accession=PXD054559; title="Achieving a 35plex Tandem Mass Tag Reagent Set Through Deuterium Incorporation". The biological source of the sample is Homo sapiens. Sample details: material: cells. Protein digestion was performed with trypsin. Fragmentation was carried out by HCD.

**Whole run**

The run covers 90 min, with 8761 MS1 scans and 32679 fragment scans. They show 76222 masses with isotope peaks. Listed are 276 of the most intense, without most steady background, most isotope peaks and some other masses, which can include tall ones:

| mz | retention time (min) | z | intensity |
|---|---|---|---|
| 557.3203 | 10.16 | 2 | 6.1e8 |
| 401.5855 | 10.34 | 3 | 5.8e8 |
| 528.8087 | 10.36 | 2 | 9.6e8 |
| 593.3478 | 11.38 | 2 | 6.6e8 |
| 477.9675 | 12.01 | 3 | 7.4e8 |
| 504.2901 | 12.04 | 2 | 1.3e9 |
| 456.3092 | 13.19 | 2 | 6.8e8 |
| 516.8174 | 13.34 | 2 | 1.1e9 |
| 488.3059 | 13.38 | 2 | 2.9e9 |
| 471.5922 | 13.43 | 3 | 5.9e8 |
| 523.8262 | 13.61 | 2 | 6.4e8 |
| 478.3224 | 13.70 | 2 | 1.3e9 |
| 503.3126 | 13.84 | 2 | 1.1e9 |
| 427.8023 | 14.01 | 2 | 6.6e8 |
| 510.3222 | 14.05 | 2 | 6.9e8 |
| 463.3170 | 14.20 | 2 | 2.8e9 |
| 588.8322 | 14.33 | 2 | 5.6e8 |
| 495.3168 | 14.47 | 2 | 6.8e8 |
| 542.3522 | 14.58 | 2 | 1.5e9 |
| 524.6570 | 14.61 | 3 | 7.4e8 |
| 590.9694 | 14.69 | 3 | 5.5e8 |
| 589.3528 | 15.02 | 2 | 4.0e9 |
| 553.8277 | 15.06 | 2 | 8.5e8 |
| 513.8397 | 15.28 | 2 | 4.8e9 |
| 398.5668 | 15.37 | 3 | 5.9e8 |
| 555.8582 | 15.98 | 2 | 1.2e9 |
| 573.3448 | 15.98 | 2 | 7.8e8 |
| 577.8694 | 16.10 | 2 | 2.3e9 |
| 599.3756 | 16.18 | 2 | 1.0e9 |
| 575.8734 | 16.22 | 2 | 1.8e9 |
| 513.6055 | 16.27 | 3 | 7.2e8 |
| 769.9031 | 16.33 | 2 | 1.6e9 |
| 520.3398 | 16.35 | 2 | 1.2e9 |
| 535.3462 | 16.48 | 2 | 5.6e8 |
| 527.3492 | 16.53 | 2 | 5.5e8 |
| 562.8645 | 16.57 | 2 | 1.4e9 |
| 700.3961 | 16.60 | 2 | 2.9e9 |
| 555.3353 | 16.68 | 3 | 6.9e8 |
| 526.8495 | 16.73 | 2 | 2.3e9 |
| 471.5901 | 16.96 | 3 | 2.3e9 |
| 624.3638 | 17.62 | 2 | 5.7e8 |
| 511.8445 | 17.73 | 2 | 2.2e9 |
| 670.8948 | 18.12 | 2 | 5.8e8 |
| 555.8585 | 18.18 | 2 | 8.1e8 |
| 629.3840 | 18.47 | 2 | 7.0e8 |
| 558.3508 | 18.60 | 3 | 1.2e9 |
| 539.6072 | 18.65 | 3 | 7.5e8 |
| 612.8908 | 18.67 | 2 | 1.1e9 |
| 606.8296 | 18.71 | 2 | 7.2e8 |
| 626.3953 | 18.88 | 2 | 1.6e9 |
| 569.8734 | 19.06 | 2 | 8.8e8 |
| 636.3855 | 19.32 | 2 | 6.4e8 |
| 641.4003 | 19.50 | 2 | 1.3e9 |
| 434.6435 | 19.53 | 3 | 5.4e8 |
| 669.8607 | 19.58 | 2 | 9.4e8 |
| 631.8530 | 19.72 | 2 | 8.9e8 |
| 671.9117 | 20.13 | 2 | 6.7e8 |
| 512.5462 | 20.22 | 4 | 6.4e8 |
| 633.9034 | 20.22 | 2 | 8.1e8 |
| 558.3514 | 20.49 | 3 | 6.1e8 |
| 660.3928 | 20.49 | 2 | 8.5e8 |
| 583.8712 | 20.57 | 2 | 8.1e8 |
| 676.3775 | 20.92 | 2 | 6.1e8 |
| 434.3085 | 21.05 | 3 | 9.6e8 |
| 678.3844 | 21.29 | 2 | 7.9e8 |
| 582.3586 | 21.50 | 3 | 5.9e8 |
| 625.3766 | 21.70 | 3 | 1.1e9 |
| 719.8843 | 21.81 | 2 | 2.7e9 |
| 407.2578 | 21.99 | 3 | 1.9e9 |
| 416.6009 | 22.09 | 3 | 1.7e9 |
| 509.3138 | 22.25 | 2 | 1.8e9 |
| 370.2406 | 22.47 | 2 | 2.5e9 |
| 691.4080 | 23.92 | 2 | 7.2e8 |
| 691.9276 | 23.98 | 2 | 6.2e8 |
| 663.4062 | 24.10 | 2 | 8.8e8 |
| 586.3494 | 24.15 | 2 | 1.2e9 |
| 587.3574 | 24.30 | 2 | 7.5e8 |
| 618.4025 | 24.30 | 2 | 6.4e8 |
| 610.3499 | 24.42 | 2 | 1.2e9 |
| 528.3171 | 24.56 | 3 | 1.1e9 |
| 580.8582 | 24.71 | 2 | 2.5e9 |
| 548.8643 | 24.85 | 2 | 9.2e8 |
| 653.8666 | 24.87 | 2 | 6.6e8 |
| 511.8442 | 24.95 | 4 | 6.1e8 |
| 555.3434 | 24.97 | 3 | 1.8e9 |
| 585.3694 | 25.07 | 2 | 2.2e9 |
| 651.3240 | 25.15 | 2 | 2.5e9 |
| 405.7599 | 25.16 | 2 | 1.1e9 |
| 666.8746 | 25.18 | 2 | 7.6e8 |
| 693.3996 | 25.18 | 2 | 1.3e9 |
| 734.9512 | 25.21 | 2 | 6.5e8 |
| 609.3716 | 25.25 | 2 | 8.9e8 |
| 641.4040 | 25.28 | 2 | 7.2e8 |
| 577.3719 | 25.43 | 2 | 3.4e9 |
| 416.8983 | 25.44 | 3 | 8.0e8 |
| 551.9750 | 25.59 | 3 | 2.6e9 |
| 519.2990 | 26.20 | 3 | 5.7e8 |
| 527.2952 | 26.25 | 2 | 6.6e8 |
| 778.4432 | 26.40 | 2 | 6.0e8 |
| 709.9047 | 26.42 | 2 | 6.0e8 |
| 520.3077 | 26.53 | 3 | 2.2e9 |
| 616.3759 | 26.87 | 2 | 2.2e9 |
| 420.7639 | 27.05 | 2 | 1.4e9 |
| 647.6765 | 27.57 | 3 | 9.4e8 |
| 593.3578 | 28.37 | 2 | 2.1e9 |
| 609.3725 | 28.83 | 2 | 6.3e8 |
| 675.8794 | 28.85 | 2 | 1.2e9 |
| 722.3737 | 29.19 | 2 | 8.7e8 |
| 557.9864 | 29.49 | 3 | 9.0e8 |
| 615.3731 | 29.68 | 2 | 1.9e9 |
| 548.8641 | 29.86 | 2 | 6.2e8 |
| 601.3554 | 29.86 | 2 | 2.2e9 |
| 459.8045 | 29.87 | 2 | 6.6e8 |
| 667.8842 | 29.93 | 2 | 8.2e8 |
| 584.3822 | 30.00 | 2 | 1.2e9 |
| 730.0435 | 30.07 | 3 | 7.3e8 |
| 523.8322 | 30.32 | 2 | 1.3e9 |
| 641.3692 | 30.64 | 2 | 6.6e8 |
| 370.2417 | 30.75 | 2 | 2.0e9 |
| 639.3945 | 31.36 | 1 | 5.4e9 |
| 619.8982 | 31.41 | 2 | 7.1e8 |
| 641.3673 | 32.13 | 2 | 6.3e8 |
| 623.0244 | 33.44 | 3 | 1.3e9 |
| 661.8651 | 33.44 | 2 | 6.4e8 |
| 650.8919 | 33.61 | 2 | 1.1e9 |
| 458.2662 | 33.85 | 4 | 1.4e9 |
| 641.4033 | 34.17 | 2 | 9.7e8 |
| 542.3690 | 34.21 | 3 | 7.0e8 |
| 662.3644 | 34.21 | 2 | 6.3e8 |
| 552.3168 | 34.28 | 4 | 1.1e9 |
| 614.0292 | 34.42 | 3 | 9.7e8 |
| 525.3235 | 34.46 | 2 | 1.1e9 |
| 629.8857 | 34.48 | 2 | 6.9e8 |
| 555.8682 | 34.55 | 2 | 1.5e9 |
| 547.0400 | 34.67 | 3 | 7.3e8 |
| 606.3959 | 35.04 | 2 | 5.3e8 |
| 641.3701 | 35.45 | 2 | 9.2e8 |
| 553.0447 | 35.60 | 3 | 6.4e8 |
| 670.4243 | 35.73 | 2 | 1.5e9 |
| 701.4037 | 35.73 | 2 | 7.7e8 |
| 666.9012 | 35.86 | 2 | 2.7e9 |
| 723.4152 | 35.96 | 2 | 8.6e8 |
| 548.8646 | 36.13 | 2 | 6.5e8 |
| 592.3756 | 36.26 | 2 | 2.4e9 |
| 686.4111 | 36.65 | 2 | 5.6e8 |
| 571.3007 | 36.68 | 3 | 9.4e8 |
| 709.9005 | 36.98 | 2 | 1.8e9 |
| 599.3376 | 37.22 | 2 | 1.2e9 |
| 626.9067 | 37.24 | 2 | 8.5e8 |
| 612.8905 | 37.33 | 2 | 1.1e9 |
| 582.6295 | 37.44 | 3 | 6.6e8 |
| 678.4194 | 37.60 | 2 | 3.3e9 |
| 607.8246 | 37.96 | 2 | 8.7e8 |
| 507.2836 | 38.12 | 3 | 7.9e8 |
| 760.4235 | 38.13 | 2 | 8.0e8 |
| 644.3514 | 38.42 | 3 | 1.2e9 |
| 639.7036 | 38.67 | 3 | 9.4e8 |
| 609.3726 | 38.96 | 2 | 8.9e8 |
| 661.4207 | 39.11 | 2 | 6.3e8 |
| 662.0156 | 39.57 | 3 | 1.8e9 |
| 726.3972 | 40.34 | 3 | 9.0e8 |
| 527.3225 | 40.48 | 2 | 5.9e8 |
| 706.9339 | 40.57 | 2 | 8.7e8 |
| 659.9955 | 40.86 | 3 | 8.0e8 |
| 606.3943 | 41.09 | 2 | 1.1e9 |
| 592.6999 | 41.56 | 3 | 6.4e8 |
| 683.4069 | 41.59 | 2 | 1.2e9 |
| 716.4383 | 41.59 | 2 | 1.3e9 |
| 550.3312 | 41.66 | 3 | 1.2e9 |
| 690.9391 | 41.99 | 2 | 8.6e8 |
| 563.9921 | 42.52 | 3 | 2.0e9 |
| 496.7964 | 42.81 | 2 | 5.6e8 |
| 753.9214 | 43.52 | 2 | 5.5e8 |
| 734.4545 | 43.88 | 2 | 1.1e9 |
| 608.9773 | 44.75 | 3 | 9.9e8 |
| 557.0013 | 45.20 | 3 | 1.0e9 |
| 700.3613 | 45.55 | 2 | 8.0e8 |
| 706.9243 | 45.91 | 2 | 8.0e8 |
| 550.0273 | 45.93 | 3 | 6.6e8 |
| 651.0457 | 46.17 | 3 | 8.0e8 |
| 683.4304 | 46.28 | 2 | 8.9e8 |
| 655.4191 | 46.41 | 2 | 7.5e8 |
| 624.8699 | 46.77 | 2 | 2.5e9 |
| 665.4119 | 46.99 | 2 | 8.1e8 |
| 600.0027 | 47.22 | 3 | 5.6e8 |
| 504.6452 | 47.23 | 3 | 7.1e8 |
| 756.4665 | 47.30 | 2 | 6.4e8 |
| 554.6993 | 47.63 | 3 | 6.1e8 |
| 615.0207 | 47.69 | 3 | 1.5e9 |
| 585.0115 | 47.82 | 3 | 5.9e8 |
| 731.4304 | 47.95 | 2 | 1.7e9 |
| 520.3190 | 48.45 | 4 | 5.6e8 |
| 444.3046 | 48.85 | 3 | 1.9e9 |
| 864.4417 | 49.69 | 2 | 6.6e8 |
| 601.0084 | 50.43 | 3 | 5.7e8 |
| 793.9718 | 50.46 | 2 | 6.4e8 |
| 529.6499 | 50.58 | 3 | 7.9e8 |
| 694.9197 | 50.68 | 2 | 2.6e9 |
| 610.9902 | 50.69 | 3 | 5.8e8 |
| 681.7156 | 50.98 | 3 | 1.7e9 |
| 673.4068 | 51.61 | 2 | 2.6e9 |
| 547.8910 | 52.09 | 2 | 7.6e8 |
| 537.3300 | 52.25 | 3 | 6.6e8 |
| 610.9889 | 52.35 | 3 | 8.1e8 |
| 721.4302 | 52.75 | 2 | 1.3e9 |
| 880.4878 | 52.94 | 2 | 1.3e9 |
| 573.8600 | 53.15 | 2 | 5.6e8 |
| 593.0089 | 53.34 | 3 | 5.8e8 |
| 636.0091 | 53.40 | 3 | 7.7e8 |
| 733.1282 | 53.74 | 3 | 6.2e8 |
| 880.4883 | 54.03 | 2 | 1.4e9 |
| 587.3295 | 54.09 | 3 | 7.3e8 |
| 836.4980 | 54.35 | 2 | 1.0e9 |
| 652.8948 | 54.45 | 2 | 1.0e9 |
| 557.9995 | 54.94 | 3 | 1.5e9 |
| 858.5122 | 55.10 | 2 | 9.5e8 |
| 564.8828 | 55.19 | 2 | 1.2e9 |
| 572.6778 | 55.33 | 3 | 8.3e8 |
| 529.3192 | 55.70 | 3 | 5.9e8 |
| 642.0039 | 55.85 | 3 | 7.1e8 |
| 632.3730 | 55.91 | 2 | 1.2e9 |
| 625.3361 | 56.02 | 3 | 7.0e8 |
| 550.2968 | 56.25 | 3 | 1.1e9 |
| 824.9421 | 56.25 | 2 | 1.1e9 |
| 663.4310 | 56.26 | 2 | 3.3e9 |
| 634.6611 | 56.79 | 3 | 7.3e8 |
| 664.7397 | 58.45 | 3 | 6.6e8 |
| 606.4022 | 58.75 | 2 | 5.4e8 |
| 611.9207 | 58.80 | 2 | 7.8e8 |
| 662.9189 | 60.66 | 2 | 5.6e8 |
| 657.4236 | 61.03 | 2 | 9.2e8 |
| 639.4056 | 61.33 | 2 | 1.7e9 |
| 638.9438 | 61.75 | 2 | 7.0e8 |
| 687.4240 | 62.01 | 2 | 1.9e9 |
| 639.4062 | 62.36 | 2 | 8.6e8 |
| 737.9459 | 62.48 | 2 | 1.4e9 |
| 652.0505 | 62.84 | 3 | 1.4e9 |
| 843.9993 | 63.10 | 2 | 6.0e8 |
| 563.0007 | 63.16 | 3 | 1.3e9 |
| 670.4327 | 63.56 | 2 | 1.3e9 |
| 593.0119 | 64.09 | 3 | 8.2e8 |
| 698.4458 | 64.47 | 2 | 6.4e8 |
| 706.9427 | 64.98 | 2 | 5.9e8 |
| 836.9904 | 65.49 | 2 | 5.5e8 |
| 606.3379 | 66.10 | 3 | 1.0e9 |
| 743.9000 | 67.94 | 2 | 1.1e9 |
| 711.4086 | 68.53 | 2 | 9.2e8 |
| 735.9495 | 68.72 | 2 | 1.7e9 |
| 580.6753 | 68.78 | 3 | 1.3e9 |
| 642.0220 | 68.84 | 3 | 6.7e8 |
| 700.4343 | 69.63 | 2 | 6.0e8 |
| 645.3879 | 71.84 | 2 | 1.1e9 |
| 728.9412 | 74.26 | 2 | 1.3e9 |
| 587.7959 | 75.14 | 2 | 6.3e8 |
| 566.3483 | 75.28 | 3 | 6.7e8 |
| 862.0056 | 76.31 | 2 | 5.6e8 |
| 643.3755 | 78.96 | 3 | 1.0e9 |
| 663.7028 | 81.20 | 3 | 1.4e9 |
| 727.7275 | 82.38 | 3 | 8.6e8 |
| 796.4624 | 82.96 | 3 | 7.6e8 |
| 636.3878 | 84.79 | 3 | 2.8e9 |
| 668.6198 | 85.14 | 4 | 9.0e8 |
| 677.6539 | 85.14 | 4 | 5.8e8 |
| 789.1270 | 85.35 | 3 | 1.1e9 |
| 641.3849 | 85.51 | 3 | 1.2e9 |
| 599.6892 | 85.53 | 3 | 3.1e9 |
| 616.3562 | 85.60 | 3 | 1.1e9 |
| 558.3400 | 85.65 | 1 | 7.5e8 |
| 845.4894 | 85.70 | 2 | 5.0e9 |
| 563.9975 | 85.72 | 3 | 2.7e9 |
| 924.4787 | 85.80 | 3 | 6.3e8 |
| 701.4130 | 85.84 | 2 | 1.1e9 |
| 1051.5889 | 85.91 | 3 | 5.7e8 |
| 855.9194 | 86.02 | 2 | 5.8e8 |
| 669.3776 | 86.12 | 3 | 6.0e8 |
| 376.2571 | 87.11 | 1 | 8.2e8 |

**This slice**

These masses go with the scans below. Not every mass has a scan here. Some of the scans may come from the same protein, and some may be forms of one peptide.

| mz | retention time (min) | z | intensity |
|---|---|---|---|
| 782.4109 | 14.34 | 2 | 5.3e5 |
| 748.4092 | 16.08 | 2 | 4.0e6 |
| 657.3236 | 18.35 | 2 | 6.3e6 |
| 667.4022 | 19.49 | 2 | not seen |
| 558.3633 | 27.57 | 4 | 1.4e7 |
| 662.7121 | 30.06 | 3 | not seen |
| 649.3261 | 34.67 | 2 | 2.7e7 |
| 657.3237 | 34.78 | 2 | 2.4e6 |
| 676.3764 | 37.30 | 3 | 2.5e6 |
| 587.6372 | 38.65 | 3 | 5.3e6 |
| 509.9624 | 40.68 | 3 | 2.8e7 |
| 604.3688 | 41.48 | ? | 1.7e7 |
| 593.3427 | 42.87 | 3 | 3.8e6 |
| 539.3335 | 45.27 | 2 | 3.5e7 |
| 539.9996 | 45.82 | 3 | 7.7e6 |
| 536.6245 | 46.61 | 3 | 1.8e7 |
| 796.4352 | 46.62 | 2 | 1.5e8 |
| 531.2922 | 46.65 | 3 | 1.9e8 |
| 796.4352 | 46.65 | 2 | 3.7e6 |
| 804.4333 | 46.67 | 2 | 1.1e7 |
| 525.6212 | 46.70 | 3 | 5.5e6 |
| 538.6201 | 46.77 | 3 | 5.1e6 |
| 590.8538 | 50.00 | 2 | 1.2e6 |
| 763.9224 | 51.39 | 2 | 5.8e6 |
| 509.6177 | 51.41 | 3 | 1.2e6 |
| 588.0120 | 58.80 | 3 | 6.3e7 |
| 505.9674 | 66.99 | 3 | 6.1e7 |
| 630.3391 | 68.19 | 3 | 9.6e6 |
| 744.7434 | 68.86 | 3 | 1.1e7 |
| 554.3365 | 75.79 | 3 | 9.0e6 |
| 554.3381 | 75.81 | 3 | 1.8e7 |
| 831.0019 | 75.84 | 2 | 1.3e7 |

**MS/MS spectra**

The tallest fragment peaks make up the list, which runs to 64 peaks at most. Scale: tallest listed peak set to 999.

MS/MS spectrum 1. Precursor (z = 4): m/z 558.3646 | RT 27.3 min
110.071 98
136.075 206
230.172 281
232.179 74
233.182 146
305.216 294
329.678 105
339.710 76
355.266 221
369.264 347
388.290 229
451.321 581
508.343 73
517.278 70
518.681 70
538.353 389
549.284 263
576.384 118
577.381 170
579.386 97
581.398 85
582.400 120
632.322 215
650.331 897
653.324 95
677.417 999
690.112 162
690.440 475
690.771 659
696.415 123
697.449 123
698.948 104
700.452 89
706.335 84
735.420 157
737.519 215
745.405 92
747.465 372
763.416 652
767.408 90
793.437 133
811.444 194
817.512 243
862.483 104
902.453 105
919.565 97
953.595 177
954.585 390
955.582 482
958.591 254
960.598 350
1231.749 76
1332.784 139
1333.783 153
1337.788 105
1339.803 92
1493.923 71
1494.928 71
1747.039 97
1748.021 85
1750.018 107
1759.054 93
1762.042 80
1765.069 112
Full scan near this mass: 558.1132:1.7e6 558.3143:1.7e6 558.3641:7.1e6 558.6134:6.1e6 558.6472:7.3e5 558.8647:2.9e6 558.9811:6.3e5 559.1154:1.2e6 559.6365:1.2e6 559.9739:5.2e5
Sequences that fit:
- [TMTpro]-K[TMTpro]PSSLK[TMTpro]PEK[TMTpro] | 95%
Ion assignments: 305.216 intact tag | 369.264 b1^2+ | 451.321 y1 | 518.681 b6^3+ | 677.417 y3 | 737.519 b1 | 747.465 y8^2+ | 817.512 internal PSSLK[TMTpro] | 1493.923 y8 | 1494.928 y8 M+1

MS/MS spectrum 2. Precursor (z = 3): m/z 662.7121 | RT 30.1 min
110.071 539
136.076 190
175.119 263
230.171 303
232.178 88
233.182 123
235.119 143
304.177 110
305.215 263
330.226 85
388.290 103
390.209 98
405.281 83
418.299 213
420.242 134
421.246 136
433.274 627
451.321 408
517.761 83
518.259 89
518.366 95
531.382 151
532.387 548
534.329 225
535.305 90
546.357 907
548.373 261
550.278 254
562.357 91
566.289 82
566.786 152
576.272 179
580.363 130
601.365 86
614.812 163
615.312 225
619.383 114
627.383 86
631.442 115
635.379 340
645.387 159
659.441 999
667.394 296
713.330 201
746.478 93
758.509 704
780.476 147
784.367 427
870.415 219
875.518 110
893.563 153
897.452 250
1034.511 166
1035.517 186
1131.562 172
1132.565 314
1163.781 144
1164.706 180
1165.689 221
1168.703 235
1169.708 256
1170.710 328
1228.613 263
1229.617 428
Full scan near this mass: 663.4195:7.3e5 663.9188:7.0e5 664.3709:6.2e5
Sequences that fit:
- [TMTpro]-QLIVPPHLAHGESGAR | 99%
Ion assignments: 110.071 imm H | 175.119 y1 | 235.119 internal PH | 305.215 intact tag | 390.209 y4 | 405.281 a1 | 433.274 b1 | 517.761 y10^2+ | 518.259 y10^2+ M+1 | 518.366 a2 | 546.357 b2 | 566.289 y11^2+ | 576.272 y6 | 614.812 y12^2+ | 615.312 y12^2+ M+1 | 631.442 a3 | 659.441 b3 | 713.330 y7 | 758.509 b4 | 784.367 y8 | 897.452 y9 | 1034.511 y10 | 1035.517 y10 M+1 | 1131.562 y11 | 1228.613 y12

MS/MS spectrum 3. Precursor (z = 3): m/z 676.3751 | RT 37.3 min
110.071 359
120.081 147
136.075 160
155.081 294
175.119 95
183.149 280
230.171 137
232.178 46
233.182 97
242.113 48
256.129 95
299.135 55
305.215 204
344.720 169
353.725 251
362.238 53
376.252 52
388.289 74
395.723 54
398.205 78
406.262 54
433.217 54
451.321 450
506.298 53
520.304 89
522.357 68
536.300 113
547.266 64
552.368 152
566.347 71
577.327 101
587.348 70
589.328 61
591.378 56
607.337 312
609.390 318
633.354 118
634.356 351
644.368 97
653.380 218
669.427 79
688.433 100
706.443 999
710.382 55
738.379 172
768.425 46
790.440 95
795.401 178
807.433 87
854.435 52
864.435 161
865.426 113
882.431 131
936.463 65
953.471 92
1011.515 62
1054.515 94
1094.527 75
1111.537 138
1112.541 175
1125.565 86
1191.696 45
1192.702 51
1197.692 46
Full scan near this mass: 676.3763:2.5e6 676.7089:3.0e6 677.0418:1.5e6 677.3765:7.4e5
Sequences that fit:
- [TMTpro]-TNSMGSATGPLPGTK[TMTpro] | 99%
Ion assignments: 155.081 internal GP | 256.129 internal TGP | 305.215 intact tag | 344.720 y4-H2O^2+ | 353.725 y4^2+ | 406.262 b1 | 451.321 y1 | 520.304 b2 | 552.368 y2 | 589.328 b3-H2O | 591.378 y3-H2O | 607.337 b3 | 609.390 y3 | 688.433 y4-H2O | 706.443 y4 | 710.382 a4 | 738.379 b4 | 795.401 b5 | 854.435 a6 | 882.431 b6 | 953.471 b7 | 1054.515 b8 | 1111.537 b9 | 1112.541 b9 M+1

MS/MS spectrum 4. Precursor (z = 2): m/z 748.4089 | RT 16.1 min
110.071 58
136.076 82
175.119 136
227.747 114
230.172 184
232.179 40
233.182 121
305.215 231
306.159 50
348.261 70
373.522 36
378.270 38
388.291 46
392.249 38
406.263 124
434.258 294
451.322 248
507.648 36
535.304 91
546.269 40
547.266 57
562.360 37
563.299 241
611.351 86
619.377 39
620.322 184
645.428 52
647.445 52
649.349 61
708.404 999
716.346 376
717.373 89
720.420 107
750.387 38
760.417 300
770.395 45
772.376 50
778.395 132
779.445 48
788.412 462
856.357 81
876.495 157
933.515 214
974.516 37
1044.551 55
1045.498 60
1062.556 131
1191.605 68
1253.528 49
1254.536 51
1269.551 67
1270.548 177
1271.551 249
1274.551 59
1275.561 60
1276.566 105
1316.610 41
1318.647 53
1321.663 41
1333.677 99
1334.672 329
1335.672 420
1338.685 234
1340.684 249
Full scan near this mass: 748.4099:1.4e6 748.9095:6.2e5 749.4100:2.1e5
Sequences that fit:
- [TMTpro]-EEGPAPC[Carbamidomethyl]K[TMTpro] | 99%
Ion assignments: 305.215 intact tag | 406.263 a1 | 434.258 b1 | 451.322 y1 | 535.304 a2 | 563.299 b2 | 611.351 y2 | 620.322 b3 | 708.404 y3 | 717.373 b4 | 760.417 a5 | 770.395 b5-H2O | 779.445 y4 | 788.412 b5 | 876.495 y5 | 933.515 y6 | 1044.551 y7-H2O | 1045.498 b7 | 1062.556 y7

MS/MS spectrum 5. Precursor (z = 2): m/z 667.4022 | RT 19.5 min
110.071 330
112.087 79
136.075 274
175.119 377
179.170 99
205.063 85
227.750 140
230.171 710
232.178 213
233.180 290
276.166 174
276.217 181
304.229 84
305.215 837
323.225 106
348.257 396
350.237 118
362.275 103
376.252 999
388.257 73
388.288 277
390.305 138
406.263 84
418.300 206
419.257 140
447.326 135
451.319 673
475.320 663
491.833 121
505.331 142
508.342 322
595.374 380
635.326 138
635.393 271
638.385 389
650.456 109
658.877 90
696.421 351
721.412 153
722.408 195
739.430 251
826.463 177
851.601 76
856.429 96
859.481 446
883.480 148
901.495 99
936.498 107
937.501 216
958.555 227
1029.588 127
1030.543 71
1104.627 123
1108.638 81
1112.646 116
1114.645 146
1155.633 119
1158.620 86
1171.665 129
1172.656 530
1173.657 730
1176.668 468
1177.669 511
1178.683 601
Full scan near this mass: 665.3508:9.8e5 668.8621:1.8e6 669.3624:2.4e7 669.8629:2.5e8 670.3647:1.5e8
Sequences that fit:
- [TMTpro]-AVYTSGK[TMTpro] | 99%
Ion assignments: 136.075 imm Y | 305.215 intact tag | 348.257 a1 | 376.252 b1 | 447.326 a2 | 451.319 y1 | 475.320 b2 | 508.342 y2 | 595.374 y3 | 638.385 b3 | 696.421 y4 | 739.430 b4 | 826.463 b5 | 859.481 y5 | 883.480 b6 | 958.555 y6

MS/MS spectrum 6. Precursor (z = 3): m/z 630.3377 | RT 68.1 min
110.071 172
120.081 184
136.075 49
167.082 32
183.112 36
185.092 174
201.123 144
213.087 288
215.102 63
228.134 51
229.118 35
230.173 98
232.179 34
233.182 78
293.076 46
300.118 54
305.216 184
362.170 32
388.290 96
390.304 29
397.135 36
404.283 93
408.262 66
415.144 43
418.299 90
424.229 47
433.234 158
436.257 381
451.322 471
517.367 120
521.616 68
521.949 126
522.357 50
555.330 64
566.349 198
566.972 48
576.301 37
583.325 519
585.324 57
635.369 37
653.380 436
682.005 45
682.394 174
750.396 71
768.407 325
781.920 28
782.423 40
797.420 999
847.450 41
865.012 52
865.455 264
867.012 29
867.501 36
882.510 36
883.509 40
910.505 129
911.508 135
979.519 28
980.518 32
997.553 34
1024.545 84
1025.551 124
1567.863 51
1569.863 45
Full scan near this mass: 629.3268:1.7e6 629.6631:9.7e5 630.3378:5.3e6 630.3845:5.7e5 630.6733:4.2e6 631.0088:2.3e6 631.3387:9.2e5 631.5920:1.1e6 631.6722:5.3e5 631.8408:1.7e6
Sequences that fit:
- [TMTpro]-MFVDLNPDSDK[TMTpro] | 99%
Ion assignments: 120.081 imm F | 185.092 internal PD-CO | 201.123 internal DL-CO | 213.087 internal PD | 215.102 internal VD | 228.134 internal LN | 229.118 internal DL | 300.118 internal PDS | 305.216 intact tag | 362.170 internal FVD | 408.262 a1 | 415.144 internal PDSD | 424.229 y5-H2O^2+ | 433.234 y5^2+ | 436.257 b1 | 451.322 y1 | 555.330 a2 | 566.349 y2 | 583.325 b2 | 635.369 y3-H2O | 653.380 y3 | 682.394 b3 | 750.396 y4-H2O | 768.407 y4 | 797.420 b4 | 847.450 y5-H2O | 865.455 y5 | 882.510 a5 | 910.505 b5 | 911.508 b5 M+1 | 1024.545 b6

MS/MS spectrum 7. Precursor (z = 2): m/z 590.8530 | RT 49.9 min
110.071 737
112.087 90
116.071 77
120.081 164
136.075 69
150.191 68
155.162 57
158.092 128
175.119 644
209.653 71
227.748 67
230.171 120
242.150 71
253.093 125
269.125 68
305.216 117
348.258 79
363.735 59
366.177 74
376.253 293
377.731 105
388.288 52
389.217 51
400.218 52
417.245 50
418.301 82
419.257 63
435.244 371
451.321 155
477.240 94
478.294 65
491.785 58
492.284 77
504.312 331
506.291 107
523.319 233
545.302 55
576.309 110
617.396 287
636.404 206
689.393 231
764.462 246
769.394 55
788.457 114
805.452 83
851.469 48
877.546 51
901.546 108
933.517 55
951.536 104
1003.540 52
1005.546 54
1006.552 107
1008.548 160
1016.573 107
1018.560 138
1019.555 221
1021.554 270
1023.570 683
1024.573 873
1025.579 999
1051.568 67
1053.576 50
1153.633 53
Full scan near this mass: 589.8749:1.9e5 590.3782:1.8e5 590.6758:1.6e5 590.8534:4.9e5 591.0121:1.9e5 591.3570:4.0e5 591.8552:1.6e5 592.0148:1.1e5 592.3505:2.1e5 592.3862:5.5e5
Sequences that fit:
- [TMTpro]-AFLQLER | 99%
Ion assignments: 112.087 imm R-NH3 | 120.081 imm F | 158.092 y1-NH3 | 175.119 y1 | 305.216 intact tag | 348.258 a1 | 376.253 b1 | 389.217 internal FLQ | 400.218 y3-NH3 | 417.245 y3 | 523.319 b2 | 545.302 y4 | 636.404 b3 | 764.462 b4 | 805.452 y6 | 877.546 b5

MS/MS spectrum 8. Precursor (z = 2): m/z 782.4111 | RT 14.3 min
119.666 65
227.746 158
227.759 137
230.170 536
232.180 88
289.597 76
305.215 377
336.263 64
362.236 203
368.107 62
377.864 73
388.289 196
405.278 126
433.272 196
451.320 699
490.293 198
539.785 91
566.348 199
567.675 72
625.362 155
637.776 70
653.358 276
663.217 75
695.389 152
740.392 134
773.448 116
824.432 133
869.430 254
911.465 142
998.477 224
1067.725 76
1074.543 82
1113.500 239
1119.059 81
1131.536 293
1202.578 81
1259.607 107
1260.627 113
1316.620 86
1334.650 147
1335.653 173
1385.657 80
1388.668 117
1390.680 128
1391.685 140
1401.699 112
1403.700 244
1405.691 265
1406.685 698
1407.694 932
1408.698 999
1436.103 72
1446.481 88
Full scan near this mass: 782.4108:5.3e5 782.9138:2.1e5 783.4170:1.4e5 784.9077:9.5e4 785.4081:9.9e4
Sequences that fit:
- [TMTpro]-GAGYSEEDK[TMTpro] | 99%
Ion assignments: 305.215 intact tag | 362.236 b1 | 405.278 a2 | 433.272 b2 | 451.320 y1 | 490.293 b3 | 566.348 y2 | 625.362 a4 | 653.358 b4 | 695.389 y3 | 740.392 b5 | 824.432 y4 | 869.430 b6 | 911.465 y5 | 998.477 b7 | 1113.500 b8 | 1131.536 y7 | 1202.578 y8

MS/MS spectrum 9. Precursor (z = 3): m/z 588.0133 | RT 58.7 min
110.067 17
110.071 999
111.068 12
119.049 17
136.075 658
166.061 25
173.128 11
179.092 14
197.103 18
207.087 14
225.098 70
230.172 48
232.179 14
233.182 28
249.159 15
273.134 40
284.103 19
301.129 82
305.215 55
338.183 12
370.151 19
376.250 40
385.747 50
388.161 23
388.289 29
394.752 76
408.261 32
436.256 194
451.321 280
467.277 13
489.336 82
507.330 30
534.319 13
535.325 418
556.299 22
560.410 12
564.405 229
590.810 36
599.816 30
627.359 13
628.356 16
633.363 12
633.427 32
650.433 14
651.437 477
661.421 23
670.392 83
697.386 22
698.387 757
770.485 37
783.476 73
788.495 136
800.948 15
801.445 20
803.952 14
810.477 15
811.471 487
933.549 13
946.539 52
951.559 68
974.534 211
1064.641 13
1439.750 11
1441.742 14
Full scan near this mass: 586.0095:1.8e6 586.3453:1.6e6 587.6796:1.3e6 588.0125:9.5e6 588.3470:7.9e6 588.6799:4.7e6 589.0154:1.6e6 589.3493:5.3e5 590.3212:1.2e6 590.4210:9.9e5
Sequences that fit:
- [TMTpro]-MVYIYHSLK[TMTpro] | 99%
Ion assignments: 110.071 imm H | 136.075 imm Y | 197.103 internal HS-CO | 207.087 internal HS-H2O | 225.098 internal HS | 273.134 internal YH-CO | 301.129 internal YH | 305.215 intact tag | 338.183 internal HSL | 370.151 internal YHS-H2O | 385.747 y4-H2O^2+ | 388.161 internal YHS | 394.752 y4^2+ | 408.261 a1 | 436.256 b1 | 451.321 y1 | 467.277 y5-H2O^2+ | 507.330 a2 | 535.325 b2 | 556.299 b6^2+ | 564.405 y2 | 590.810 b7-H2O^2+ | 599.816 b7^2+ | 633.427 y3-H2O | 651.437 y3 | 670.392 a3 | 698.387 b3 | 770.485 y4-H2O | 783.476 a4 | 788.495 y4 | 811.471 b4 | 933.549 y5-H2O | 946.539 a5 | 951.559 y5 | 974.534 b5 | 1064.641 y6

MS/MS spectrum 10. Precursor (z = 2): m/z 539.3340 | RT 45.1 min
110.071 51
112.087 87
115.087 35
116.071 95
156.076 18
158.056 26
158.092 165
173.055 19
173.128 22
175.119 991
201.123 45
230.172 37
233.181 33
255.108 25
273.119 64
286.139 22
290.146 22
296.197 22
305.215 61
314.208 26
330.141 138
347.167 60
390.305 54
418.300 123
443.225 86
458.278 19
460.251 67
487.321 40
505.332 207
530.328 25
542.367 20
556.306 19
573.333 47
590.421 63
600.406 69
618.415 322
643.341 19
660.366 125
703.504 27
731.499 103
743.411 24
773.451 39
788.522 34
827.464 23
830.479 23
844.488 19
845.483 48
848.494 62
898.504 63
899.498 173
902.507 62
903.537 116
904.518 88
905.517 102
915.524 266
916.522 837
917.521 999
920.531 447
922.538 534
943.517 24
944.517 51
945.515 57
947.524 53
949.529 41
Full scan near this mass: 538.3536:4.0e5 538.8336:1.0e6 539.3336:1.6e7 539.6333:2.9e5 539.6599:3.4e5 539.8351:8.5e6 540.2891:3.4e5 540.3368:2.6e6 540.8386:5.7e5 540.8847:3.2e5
Sequences that fit:
- [TMTpro]-LSLIGDR | 99%
Ion assignments: 112.087 imm R-NH3 | 158.092 y1-NH3 | 175.119 y1 | 273.119 y2-NH3 | 286.139 internal IGD | 290.146 y2 | 296.197 internal SLI-H2O | 305.215 intact tag | 314.208 internal SLI | 330.141 y3-NH3 | 347.167 y3 | 390.305 a1 | 418.300 b1 | 443.225 y4-NH3 | 460.251 y4 | 487.321 b2-H2O | 505.332 b2 | 530.328 parent-H2O^2+ | 556.306 y5-NH3 | 573.333 y5 | 590.421 a3 | 600.406 b3-H2O | 618.415 b3 | 643.341 y6-NH3 | 660.366 y6 | 703.504 a4 | 731.499 b4 | 788.522 b5

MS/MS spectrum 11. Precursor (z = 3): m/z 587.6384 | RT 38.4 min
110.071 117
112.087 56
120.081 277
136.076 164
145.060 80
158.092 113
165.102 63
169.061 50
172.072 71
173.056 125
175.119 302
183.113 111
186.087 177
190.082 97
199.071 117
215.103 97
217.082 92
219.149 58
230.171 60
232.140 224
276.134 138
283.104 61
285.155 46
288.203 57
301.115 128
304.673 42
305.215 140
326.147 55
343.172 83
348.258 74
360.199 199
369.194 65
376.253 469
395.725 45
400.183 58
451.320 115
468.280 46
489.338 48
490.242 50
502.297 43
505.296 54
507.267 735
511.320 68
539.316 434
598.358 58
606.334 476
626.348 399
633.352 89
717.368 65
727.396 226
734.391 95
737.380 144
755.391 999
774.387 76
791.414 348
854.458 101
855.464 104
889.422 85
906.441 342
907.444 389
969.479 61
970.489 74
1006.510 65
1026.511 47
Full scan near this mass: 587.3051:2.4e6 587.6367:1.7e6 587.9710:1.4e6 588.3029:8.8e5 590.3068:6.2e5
Sequences that fit:
- [TMTpro]-AYSEVDGQVFQGR at M+1 | 99%
Ion assignments: 112.087 imm R-NH3 | 120.081 imm F | 136.076 imm Y | 145.060 internal DG-CO | 158.092 y1-NH3 | 173.056 internal DG | 175.119 y1 | 186.087 internal GQ | 199.071 internal SE-H2O | 215.103 internal VD | 217.082 internal SE | 232.140 y2 | 276.134 internal FQ | 285.155 internal GQV | 301.115 internal DGQ | 305.215 intact tag | 343.172 y3-NH3 | 348.258 a1 | 360.199 y3 | 376.253 b1 | 400.183 internal VDGQ | 490.242 y4-NH3 | 507.267 y4 | 511.320 a2 | 539.316 b2 | 598.358 a3 | 606.334 y5 | 626.348 b3 | 717.368 y6-NH3 | 727.396 a4 | 734.391 y6 | 737.380 b4-H2O | 755.391 b4 | 774.387 y7-NH3 | 791.414 y7 | 854.458 b5 | 855.464 b5 M+1 | 889.422 y8-NH3 | 906.441 y8 | 907.444 y8 M+1 | 969.479 b6 | 970.489 b6 M+1 | 1026.511 b7

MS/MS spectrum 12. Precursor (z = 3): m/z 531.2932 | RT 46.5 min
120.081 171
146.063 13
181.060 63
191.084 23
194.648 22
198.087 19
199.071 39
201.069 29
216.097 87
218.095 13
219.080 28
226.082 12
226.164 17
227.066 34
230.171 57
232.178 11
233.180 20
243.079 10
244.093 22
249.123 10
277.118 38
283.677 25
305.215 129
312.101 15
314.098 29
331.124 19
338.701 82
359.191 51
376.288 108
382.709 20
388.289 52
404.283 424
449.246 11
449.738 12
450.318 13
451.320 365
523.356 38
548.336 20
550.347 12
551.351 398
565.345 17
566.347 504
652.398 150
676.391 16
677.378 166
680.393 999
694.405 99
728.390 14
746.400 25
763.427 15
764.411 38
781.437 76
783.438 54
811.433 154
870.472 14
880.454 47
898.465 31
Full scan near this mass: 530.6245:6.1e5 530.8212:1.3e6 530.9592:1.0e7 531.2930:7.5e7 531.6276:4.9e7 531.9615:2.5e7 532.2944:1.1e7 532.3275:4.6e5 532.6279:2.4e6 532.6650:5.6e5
Sequences that fit:
- [TMTpro]-VFEMSQDK[TMTpro] | 99%
Ion assignments: 120.081 imm F | 191.084 internal MS-CO | 198.087 internal SQ-H2O | 201.069 internal MS-H2O | 216.097 internal SQ | 219.080 internal MS | 226.164 y1^2+ | 244.093 internal QD | 249.123 internal FE-CO | 277.118 internal FE | 283.677 y2^2+ | 305.215 intact tag | 331.124 internal SQD | 338.701 y3-H2O^2+ | 376.288 a1 | 382.709 y4-NH3^2+ | 404.283 b1 | 451.320 y1 | 523.356 a2 | 548.336 y2-H2O | 551.351 b2 | 566.347 y2 | 652.398 a3 | 676.391 y3-H2O | 677.378 y3-NH3 | 680.393 b3 | 694.405 y3 | 763.427 y4-H2O | 764.411 y4-NH3 | 781.437 y4 | 783.438 a4 | 811.433 b4 | 870.472 a5 | 880.454 b5-H2O | 898.465 b5

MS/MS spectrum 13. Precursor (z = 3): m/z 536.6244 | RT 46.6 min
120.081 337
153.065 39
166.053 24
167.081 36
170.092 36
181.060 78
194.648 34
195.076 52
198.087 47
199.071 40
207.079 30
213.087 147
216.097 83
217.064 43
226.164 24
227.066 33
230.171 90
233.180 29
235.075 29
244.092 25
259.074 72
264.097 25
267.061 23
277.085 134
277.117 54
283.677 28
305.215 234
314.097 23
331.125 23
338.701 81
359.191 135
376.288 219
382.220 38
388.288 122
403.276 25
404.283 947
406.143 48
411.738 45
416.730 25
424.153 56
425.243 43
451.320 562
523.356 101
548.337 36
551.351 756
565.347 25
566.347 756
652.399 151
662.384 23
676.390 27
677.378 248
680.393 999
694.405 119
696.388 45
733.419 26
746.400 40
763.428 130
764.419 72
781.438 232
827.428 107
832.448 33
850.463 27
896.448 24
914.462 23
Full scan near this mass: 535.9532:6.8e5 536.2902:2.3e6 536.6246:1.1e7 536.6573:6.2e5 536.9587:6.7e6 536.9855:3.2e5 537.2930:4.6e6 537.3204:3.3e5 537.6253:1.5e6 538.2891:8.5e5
Relative to scan 12, the neutral mass is about 15.99 Da heavier. The peaks in common include that scan's b2, b3, y1, y1^2+, y2, y2^2+, y3 and y4. Shifted by that mass: scan 12's b4 to 827.428, b5 to 914.462.
Sequences that fit:
- [TMTpro]-VFEM[Oxidation]SQDK[TMTpro] | 99%
Ion assignments: 120.081 imm F | 198.087 internal SQ-H2O | 207.079 internal M[Oxidation]S-CO | 216.097 internal SQ | 217.064 internal M[Oxidation]S-H2O | 226.164 y1^2+ | 235.075 internal M[Oxidation]S | 244.092 internal QD | 259.074 internal EM[Oxidation]-H2O | 277.085 internal EM[Oxidation] | 277.117 internal FE | 283.677 y2^2+ | 305.215 intact tag | 331.125 internal SQD | 338.701 y3-H2O^2+ | 376.288 a1 | 382.220 y4-H2O^2+ | 404.283 b1 | 406.143 internal FEM[Oxidation]-H2O | 424.153 internal FEM[Oxidation] | 451.320 y1 | 523.356 a2 | 548.337 y2-H2O | 551.351 b2 | 566.347 y2 | 652.399 a3 | 662.384 b3-H2O | 676.390 y3-H2O | 677.378 y3-NH3 | 680.393 b3 | 694.405 y3 | 763.428 y4-H2O | 781.438 y4 | 827.428 b4 | 850.463 b5-CH4SO | 896.448 b5-H2O | 914.462 b5

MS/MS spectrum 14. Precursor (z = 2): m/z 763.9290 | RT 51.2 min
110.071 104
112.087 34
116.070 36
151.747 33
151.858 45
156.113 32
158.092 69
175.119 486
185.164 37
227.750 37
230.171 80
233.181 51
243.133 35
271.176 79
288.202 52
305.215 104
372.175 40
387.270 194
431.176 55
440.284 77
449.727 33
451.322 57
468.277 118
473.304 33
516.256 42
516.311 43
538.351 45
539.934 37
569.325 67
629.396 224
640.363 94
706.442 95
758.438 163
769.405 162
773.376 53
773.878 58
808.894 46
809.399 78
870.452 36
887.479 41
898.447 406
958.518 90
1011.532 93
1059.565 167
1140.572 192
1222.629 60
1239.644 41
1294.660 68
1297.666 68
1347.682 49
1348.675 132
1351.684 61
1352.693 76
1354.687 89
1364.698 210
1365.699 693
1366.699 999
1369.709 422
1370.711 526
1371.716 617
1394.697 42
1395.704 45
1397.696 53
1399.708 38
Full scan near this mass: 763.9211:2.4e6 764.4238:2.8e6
Sequences that fit:
- [TMTpro]-YTAEEIEVLR | 90%
Ion assignments: 112.087 imm R-NH3 | 158.092 y1-NH3 | 175.119 y1 | 271.176 y2-NH3 | 288.202 y2 | 305.215 intact tag | 372.175 internal EEI | 387.270 y3 | 431.176 internal TAEE | 440.284 a1 | 468.277 b1 | 516.311 y4 | 569.325 b2 | 629.396 y5 | 640.363 b3 | 758.438 y6 | 769.405 b4 | 870.452 y7-NH3 | 887.479 y7 | 898.447 b5 | 958.518 y8 | 1011.532 b6 | 1059.565 y9 | 1140.572 b7 | 1239.644 b8

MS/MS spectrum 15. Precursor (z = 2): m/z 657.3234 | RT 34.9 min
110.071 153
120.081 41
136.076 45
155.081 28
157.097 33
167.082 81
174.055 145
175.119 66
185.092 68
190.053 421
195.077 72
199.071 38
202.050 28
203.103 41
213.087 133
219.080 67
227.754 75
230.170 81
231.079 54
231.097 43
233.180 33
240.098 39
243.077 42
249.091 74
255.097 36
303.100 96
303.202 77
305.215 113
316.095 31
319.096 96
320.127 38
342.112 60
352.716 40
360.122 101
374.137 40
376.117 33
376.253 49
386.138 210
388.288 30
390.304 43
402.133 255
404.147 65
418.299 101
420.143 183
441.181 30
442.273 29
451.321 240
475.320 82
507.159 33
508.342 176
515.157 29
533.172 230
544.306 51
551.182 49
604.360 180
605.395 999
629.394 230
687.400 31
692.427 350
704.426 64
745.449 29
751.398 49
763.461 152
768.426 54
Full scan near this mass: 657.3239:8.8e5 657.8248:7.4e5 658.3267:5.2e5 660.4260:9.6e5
Sequences that fit:
- [Acetyl]-M[Oxidation]ETMASPGK[TMTpro] | 75%
- [Acetyl]-METM[Oxidation]ASPGK[TMTpro] | 20%
The fragments leave the site open.
Ion assignments (first sequence): 155.081 internal PG | 157.097 internal SP-CO | 167.082 internal SP-H2O | 185.092 internal SP | 190.053 b1 | 203.103 internal ET-CO | 213.087 internal ET-H2O | 231.097 internal ET | 255.097 b2-CH4SO | 305.215 intact tag | 319.096 b2 | 402.133 b3-H2O | 420.143 b3 | 451.321 y1 | 508.342 y2 | 533.172 b4-H2O | 551.182 b4 | 605.395 y3 | 692.427 y4 | 745.449 y5-H2O | 763.461 y5

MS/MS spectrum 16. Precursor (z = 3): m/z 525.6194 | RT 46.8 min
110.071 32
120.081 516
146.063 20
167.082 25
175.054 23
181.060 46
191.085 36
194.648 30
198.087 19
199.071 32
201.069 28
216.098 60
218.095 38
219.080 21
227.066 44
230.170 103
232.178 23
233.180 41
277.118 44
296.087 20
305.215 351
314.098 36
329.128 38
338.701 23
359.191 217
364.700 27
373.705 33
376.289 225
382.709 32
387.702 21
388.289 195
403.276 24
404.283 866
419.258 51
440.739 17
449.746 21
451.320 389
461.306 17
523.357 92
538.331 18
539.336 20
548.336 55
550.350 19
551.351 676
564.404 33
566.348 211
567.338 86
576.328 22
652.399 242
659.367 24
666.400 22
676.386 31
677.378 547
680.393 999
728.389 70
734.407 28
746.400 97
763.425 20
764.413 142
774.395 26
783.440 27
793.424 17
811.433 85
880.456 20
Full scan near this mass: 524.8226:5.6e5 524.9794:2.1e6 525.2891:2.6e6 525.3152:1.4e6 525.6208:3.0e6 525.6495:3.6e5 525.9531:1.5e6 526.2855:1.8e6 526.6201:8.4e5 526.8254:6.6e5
Relative to scan 12, this peptide measures about 17.02 Da lighter. Shared peaks include scan 12's b1, b2, b3, b4, y1 and y2. Shifted by that mass: that scan's y3 to 677.378, y4 to 764.413.
Sequences that fit:
- [TMTpro]-VFEMSQ[Ammonia-loss]DK[TMTpro] | 75%
- none of these | 25%
Ion assignments: 120.081 imm F | 181.060 internal SQ[Ammonia-loss]-H2O | 191.085 internal MS-CO | 199.071 internal SQ[Ammonia-loss] | 201.069 internal MS-H2O | 219.080 internal MS | 227.066 internal Q[Ammonia-loss]D | 277.118 internal FE | 296.087 internal SQ[Ammonia-loss]D-H2O | 305.215 intact tag | 314.098 internal SQ[Ammonia-loss]D | 373.705 y4-H2O^2+ | 376.289 a1 | 382.709 y4^2+ | 404.283 b1 | 451.320 y1 | 523.357 a2 | 548.336 y2-H2O | 551.351 b2 | 566.348 y2 | 652.399 a3 | 659.367 y3-H2O | 677.378 y3 | 680.393 b3 | 746.400 y4-H2O | 764.413 y4 | 783.440 a4 | 793.424 b4-H2O | 811.433 b4 | 880.456 b5-H2O

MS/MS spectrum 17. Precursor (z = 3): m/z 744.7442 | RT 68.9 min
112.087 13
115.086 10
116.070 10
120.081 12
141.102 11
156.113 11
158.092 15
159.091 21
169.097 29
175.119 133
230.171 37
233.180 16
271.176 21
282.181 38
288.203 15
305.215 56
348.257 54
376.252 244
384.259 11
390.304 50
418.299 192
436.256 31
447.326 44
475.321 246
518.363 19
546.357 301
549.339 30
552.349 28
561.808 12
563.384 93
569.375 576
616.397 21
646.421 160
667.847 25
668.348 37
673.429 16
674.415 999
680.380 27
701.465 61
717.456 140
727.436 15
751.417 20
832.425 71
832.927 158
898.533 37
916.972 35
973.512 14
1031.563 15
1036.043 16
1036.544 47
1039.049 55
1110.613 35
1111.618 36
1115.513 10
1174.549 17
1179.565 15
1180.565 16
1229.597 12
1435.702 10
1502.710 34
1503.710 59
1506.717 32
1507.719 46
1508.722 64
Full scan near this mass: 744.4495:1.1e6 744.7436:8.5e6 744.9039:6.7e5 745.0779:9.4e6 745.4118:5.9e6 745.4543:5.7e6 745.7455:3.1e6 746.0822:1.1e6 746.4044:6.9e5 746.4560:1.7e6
Sequences that fit:
- [TMTpro]-MIMATNRPDTLDPALLR | 99%
Ion assignments: 112.087 imm R-NH3 | 158.092 y1-NH3 | 175.119 y1 | 271.176 y2-NH3 | 282.181 internal PAL | 288.203 y2 | 305.215 intact tag | 384.259 y3-NH3 | 436.256 b1 | 549.339 b2 | 552.349 y5-NH3 | 561.808 b7^2+ | 569.375 y5 | 667.847 b9^2+ | 668.348 b9^2+ M+1 | 680.380 b3 | 751.417 b4 | 832.425 b12^2+ | 898.533 y8 | 1110.613 y10 | 1111.618 y10 M+1

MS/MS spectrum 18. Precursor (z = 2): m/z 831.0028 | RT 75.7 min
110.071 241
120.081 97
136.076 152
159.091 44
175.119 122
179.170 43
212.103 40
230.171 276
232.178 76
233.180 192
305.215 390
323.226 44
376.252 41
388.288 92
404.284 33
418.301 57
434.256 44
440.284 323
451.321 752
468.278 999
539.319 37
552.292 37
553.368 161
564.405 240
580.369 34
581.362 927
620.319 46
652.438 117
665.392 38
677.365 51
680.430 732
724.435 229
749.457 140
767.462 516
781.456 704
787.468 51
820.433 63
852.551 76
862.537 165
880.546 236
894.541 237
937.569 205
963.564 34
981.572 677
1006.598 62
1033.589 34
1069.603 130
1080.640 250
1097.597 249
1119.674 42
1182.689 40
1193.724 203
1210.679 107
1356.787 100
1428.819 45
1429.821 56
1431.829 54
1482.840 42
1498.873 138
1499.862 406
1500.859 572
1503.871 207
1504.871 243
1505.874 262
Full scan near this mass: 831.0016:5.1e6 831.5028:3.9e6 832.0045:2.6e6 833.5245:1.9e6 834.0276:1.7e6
Sequences that fit:
- [TMTpro]-YLVSLGC[Carbamidomethyl]IK[TMTpro] | 99%
Ion assignments: 136.076 imm Y | 305.215 intact tag | 440.284 a1 | 451.321 y1 | 468.278 b1 | 553.368 a2 | 564.405 y2 | 581.362 b2 | 652.438 a3 | 680.430 b3 | 724.435 y3 | 749.457 b4-H2O | 767.462 b4 | 781.456 y4 | 852.551 a5 | 862.537 b5-H2O | 880.546 b5 | 894.541 y5 | 937.569 b6 | 963.564 y6-H2O | 981.572 y6 | 1069.603 a7 | 1080.640 y7 | 1097.597 b7 | 1182.689 a8 | 1193.724 y8 | 1210.679 b8

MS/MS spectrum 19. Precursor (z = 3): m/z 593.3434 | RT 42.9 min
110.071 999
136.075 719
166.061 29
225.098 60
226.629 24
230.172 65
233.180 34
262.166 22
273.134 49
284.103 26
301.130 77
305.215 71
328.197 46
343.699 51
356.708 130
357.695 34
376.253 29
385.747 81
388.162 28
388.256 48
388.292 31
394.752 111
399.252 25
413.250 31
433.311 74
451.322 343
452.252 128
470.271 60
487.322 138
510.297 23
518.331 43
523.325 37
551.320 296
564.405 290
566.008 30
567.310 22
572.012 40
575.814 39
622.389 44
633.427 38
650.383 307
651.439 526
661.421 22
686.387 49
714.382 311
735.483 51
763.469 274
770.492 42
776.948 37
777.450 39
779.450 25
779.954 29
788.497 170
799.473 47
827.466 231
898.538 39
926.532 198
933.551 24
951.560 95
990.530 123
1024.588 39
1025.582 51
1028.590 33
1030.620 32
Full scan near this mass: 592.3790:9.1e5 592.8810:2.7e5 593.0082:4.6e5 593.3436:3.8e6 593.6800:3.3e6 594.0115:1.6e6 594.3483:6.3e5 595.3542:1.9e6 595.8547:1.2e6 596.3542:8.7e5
Compared with scan 9, this peptide measures about 15.99 Da heavier. The peaks in common include that scan's y1, y2, y3, y4, y4^2+ and y5. Shifted by that mass: that scan's b1 to 452.252, b2 to 551.320, b3 to 714.382, b4 to 827.466, b5 to 990.530.
Sequences that fit:
- [TMTpro]-M[Oxidation]VYIYHSLK[TMTpro] | 99%
Ion assignments: 110.071 imm H | 136.075 imm Y | 225.098 internal HS | 273.134 internal YH-CO | 301.130 internal YH | 305.215 intact tag | 385.747 y4-H2O^2+ | 388.162 internal YHS | 394.752 y4^2+ | 433.311 y1-H2O | 451.322 y1 | 452.252 b1 | 487.322 b2-CH4SO | 523.325 a2 | 551.320 b2 | 564.405 y2 | 572.012 parent-CH4SO^3+ | 633.427 y3-H2O | 650.383 b3-CH4SO | 651.439 y3 | 686.387 a3 | 714.382 b3 | 763.469 b4-CH4SO | 770.492 y4-H2O | 788.497 y4 | 799.473 a4 | 827.466 b4 | 926.532 b5-CH4SO | 933.551 y5-H2O | 951.560 y5 | 990.530 b5

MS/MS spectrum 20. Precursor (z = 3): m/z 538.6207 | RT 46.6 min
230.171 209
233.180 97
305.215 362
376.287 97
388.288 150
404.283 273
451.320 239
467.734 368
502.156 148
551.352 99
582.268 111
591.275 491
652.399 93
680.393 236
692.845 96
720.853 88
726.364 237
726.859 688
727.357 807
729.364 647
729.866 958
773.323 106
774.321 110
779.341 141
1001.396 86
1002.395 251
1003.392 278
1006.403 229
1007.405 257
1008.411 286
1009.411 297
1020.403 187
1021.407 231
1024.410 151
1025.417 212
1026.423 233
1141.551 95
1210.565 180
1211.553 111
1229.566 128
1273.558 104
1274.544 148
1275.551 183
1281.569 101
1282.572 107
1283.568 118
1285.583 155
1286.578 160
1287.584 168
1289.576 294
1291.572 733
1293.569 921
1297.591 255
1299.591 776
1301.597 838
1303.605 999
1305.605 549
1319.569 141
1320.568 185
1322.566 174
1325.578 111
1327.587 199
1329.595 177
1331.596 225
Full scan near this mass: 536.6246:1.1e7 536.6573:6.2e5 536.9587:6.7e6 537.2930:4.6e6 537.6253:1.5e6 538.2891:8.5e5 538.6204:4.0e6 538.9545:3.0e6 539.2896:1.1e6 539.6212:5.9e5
Sequences that fit: no peptide assigned

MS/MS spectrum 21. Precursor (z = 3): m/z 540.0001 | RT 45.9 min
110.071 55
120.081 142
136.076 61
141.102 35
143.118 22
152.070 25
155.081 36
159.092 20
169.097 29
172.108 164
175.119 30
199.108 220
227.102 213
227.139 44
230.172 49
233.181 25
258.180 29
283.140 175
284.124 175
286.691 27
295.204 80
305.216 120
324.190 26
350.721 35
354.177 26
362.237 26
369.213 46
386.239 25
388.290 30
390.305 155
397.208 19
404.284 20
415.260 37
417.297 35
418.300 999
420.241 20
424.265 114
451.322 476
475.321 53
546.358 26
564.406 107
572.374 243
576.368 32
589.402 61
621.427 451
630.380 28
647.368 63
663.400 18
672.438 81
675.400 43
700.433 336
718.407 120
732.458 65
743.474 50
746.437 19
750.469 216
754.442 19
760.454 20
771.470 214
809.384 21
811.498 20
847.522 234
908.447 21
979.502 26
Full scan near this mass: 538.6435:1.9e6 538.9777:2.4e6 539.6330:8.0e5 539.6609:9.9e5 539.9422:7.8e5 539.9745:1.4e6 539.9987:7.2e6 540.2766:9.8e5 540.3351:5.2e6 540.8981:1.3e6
Sequences that fit:
- [TMTpro]-LPGQAPEGLK[TMTpro] | 99%
Ion assignments: 141.102 internal AP-CO | 155.081 internal PG | 169.097 internal AP | 199.108 internal PE-CO | 227.102 internal PE | 283.140 internal PGQ | 284.124 internal PEG | 305.216 intact tag | 354.177 internal PGQA | 390.305 a1 | 397.208 internal PEGL | 415.260 y5-H2O^2+ | 418.300 b1 | 424.265 y5^2+ | 451.322 y1 | 564.406 y2 | 572.374 b3 | 621.427 y3 | 672.438 a4 | 700.433 b4 | 732.458 y4-H2O | 743.474 a5 | 750.469 y4 | 754.442 b5-NH3 | 771.470 b5 | 847.522 y5

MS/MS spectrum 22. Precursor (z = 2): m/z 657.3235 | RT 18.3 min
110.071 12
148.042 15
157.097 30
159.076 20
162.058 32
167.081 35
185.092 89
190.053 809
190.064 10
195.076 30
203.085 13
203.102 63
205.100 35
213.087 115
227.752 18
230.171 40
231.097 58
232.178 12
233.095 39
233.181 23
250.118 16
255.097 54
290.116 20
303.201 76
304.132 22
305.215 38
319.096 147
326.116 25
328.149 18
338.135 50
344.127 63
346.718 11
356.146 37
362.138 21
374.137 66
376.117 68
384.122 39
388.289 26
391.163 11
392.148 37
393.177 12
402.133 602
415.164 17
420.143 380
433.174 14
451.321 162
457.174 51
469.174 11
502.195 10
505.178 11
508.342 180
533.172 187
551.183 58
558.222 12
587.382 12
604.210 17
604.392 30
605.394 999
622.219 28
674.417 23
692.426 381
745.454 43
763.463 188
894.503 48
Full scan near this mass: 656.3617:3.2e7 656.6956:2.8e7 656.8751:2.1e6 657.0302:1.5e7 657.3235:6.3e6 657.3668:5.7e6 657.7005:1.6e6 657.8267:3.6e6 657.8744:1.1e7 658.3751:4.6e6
Sequences that fit:
- [Acetyl]-M[Oxidation]ETMASPGK[TMTpro] | 99%
Ion assignments: 157.097 internal SP-CO | 159.076 internal AS | 162.058 a1 | 167.081 internal SP-H2O | 185.092 internal SP | 190.053 b1 | 203.085 internal MA | 203.102 internal ET-CO | 205.100 internal TM-CO | 213.087 internal ET-H2O | 231.097 internal ET | 233.095 internal TM | 255.097 b2-CH4SO | 290.116 internal MAS | 304.132 internal TMA | 305.215 intact tag | 319.096 b2 | 344.127 internal ETM-H2O | 346.718 y4^2+ | 356.146 b3-CH4SO | 362.138 internal ETM | 391.163 internal TMAS | 392.148 a3 | 402.133 b3-H2O | 420.143 b3 | 433.174 internal ETMA | 451.321 y1 | 508.342 y2 | 533.172 b4-H2O | 551.183 b4 | 558.222 b5-CH4SO | 587.382 y3-H2O | 604.210 b5-H2O | 605.394 y3 | 622.219 b5 | 674.417 y4-H2O | 692.426 y4 | 745.454 y5-H2O | 763.463 y5 | 894.503 y6

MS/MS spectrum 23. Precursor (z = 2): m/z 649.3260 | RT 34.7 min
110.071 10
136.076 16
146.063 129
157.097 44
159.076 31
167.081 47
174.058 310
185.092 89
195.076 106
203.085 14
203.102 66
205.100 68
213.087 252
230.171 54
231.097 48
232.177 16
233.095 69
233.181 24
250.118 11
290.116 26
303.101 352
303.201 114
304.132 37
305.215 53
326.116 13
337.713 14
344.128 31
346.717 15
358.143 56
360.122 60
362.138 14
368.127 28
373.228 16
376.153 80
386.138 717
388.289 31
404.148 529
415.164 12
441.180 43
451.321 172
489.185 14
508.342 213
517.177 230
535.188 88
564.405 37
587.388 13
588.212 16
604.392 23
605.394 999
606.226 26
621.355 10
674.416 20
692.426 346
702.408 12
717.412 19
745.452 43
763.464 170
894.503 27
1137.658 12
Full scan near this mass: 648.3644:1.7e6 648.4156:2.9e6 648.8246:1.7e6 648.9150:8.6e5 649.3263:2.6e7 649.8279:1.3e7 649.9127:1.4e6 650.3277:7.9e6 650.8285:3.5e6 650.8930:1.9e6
Compared with scan 22, this peptide measures about 15.99 Da lighter. Recurring here: scan 22's y1, y2, y3, y4, y4^2+, y5 and y6. Shifted by that mass: that scan's b1 to 174.058, b2 to 303.101, b3 to 404.148, b4 to 535.188, b5 to 606.226.
Sequences that fit:
- [Acetyl]-METMASPGK[TMTpro] | 99%
Ion assignments: 146.063 a1 | 157.097 internal SP-CO | 159.076 internal AS | 167.081 internal SP-H2O | 174.058 b1 | 185.092 internal SP | 203.085 internal MA | 203.102 internal ET-CO | 205.100 internal TM-CO | 213.087 internal ET-H2O | 231.097 internal ET | 233.095 internal TM | 290.116 internal MAS | 303.101 b2 | 304.132 internal TMA | 305.215 intact tag | 337.713 y4-H2O^2+ | 344.128 internal ETM-H2O | 346.717 y4^2+ | 362.138 internal ETM | 373.228 y5-H2O^2+ | 376.153 a3 | 386.138 b3-H2O | 404.148 b3 | 451.321 y1 | 508.342 y2 | 517.177 b4-H2O | 535.188 b4 | 587.388 y3-H2O | 588.212 b5-H2O | 605.394 y3 | 606.226 b5 | 674.416 y4-H2O | 692.426 y4 | 745.452 y5-H2O | 763.464 y5 | 894.503 y6

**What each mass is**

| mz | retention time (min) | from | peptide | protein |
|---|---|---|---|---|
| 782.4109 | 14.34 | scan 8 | [TMTpro]-GAGYSEEDK[TMTpro] | GNA11 |
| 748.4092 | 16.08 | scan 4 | [TMTpro]-EEGPAPC[Carbamidomethyl]K[TMTpro] | RIOX2 |
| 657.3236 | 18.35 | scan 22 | [Acetyl]-M[Oxidation]ETMASPGK[TMTpro] | KPNA6 |
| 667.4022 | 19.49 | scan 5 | [TMTpro]-AVYTSGK[TMTpro] | MCM6 |
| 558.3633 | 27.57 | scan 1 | [TMTpro]-K[TMTpro]PSSLK[TMTpro]PEK[TMTpro] | ZNF609 |
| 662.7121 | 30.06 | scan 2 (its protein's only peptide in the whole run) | [TMTpro]-QLIVPPHLAHGESGAR | FKBP10 (rests on one peptide) |
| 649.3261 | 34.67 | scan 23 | [Acetyl]-METMASPGK[TMTpro] | KPNA6 |
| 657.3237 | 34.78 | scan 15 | [Acetyl]-M[Oxidation]ETMASPGK[TMTpro] (site uncertain) | KPNA6 |
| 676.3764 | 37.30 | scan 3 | [TMTpro]-TNSMGSATGPLPGTK[TMTpro] | ZNF609 |
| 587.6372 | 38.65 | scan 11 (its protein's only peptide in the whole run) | [TMTpro]-AYSEVDGQVFQGR at M+1 | RBM19 (rests on one peptide) |
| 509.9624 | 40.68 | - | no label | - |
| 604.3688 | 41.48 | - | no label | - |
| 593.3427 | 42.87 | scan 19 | [TMTpro]-M[Oxidation]VYIYHSLK[TMTpro] | RIOX2 |
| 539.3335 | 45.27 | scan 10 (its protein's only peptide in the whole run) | [TMTpro]-LSLIGDR | FRYL (rests on one peptide) |
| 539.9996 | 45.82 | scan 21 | [TMTpro]-LPGQAPEGLK[TMTpro] | ZNF609 |
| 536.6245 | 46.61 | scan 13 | [TMTpro]-VFEM[Oxidation]SQDK[TMTpro] | MCM6 |
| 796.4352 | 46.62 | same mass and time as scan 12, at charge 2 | [TMTpro]-VFEMSQDK[TMTpro] | MCM6 |
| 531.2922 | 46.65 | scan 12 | [TMTpro]-VFEMSQDK[TMTpro] | MCM6 |
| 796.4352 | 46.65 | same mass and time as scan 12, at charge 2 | [TMTpro]-VFEMSQDK[TMTpro] | MCM6 |
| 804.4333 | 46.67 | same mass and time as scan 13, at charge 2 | [TMTpro]-VFEM[Oxidation]SQDK[TMTpro] | MCM6 |
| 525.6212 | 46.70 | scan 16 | [TMTpro]-VFEMSQ[Ammonia-loss]DK[TMTpro] (uncertain) | MCM6, if the peptide is right |
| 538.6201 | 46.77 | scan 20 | no label | - |
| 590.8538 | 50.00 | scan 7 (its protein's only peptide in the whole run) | [TMTpro]-AFLQLER | TSPYL4 (rests on one peptide) |
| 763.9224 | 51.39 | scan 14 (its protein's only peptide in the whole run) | [TMTpro]-YTAEEIEVLR | CAPN7 (rests on one peptide) |
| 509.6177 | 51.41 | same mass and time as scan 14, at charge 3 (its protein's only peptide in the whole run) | [TMTpro]-YTAEEIEVLR | CAPN7 (rests on one peptide) |
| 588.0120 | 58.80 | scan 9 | [TMTpro]-MVYIYHSLK[TMTpro] | RIOX2 |
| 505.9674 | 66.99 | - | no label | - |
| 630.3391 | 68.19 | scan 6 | [TMTpro]-MFVDLNPDSDK[TMTpro] | GNA11 (or a close relative) |
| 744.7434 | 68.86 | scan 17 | [TMTpro]-MIMATNRPDTLDPALLR | PSMC6 |
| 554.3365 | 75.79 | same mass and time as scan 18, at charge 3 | [TMTpro]-YLVSLGC[Carbamidomethyl]IK[TMTpro] | KPNA6 |
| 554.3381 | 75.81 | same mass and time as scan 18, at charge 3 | [TMTpro]-YLVSLGC[Carbamidomethyl]IK[TMTpro] | KPNA6 |
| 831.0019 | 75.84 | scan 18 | [TMTpro]-YLVSLGC[Carbamidomethyl]IK[TMTpro] | KPNA6 |

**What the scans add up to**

- Scans 1, 3 and 21: 3 peptides of Zinc finger protein 609 (ZNF609, O15014). These scans cover residues 465-479, 639-647 and 1089-1098 of its 1411 residues.
- Scans 4, 9 and 19: 2 peptides of Ribosomal oxygenase 2 (RIOX2, Q8IUF8). These scans cover residues 13-20 and 390-398 of its 465 residues.
- Scans 5, 12 and 13: 2 peptides of DNA replication licensing factor MCM6 (MCM6, Q14566). These scans cover residues 337-344 and 416-422 of its 821 residues. Scan 16 may belong here too.
- Scans 6 and 8: 2 peptides of Guanine nucleotide-binding protein subunit alpha-11 (GNA11, P29992). These scans cover residues 64-72 and 312-322 of its 359 residues. 1 of the peptides could also come from a close relative.
- Scans 15, 18, 22 and 23: 2 peptides of Importin subunit alpha-7 (KPNA6, O60684). These scans cover residues 1-9 and 416-424 of its 536 residues.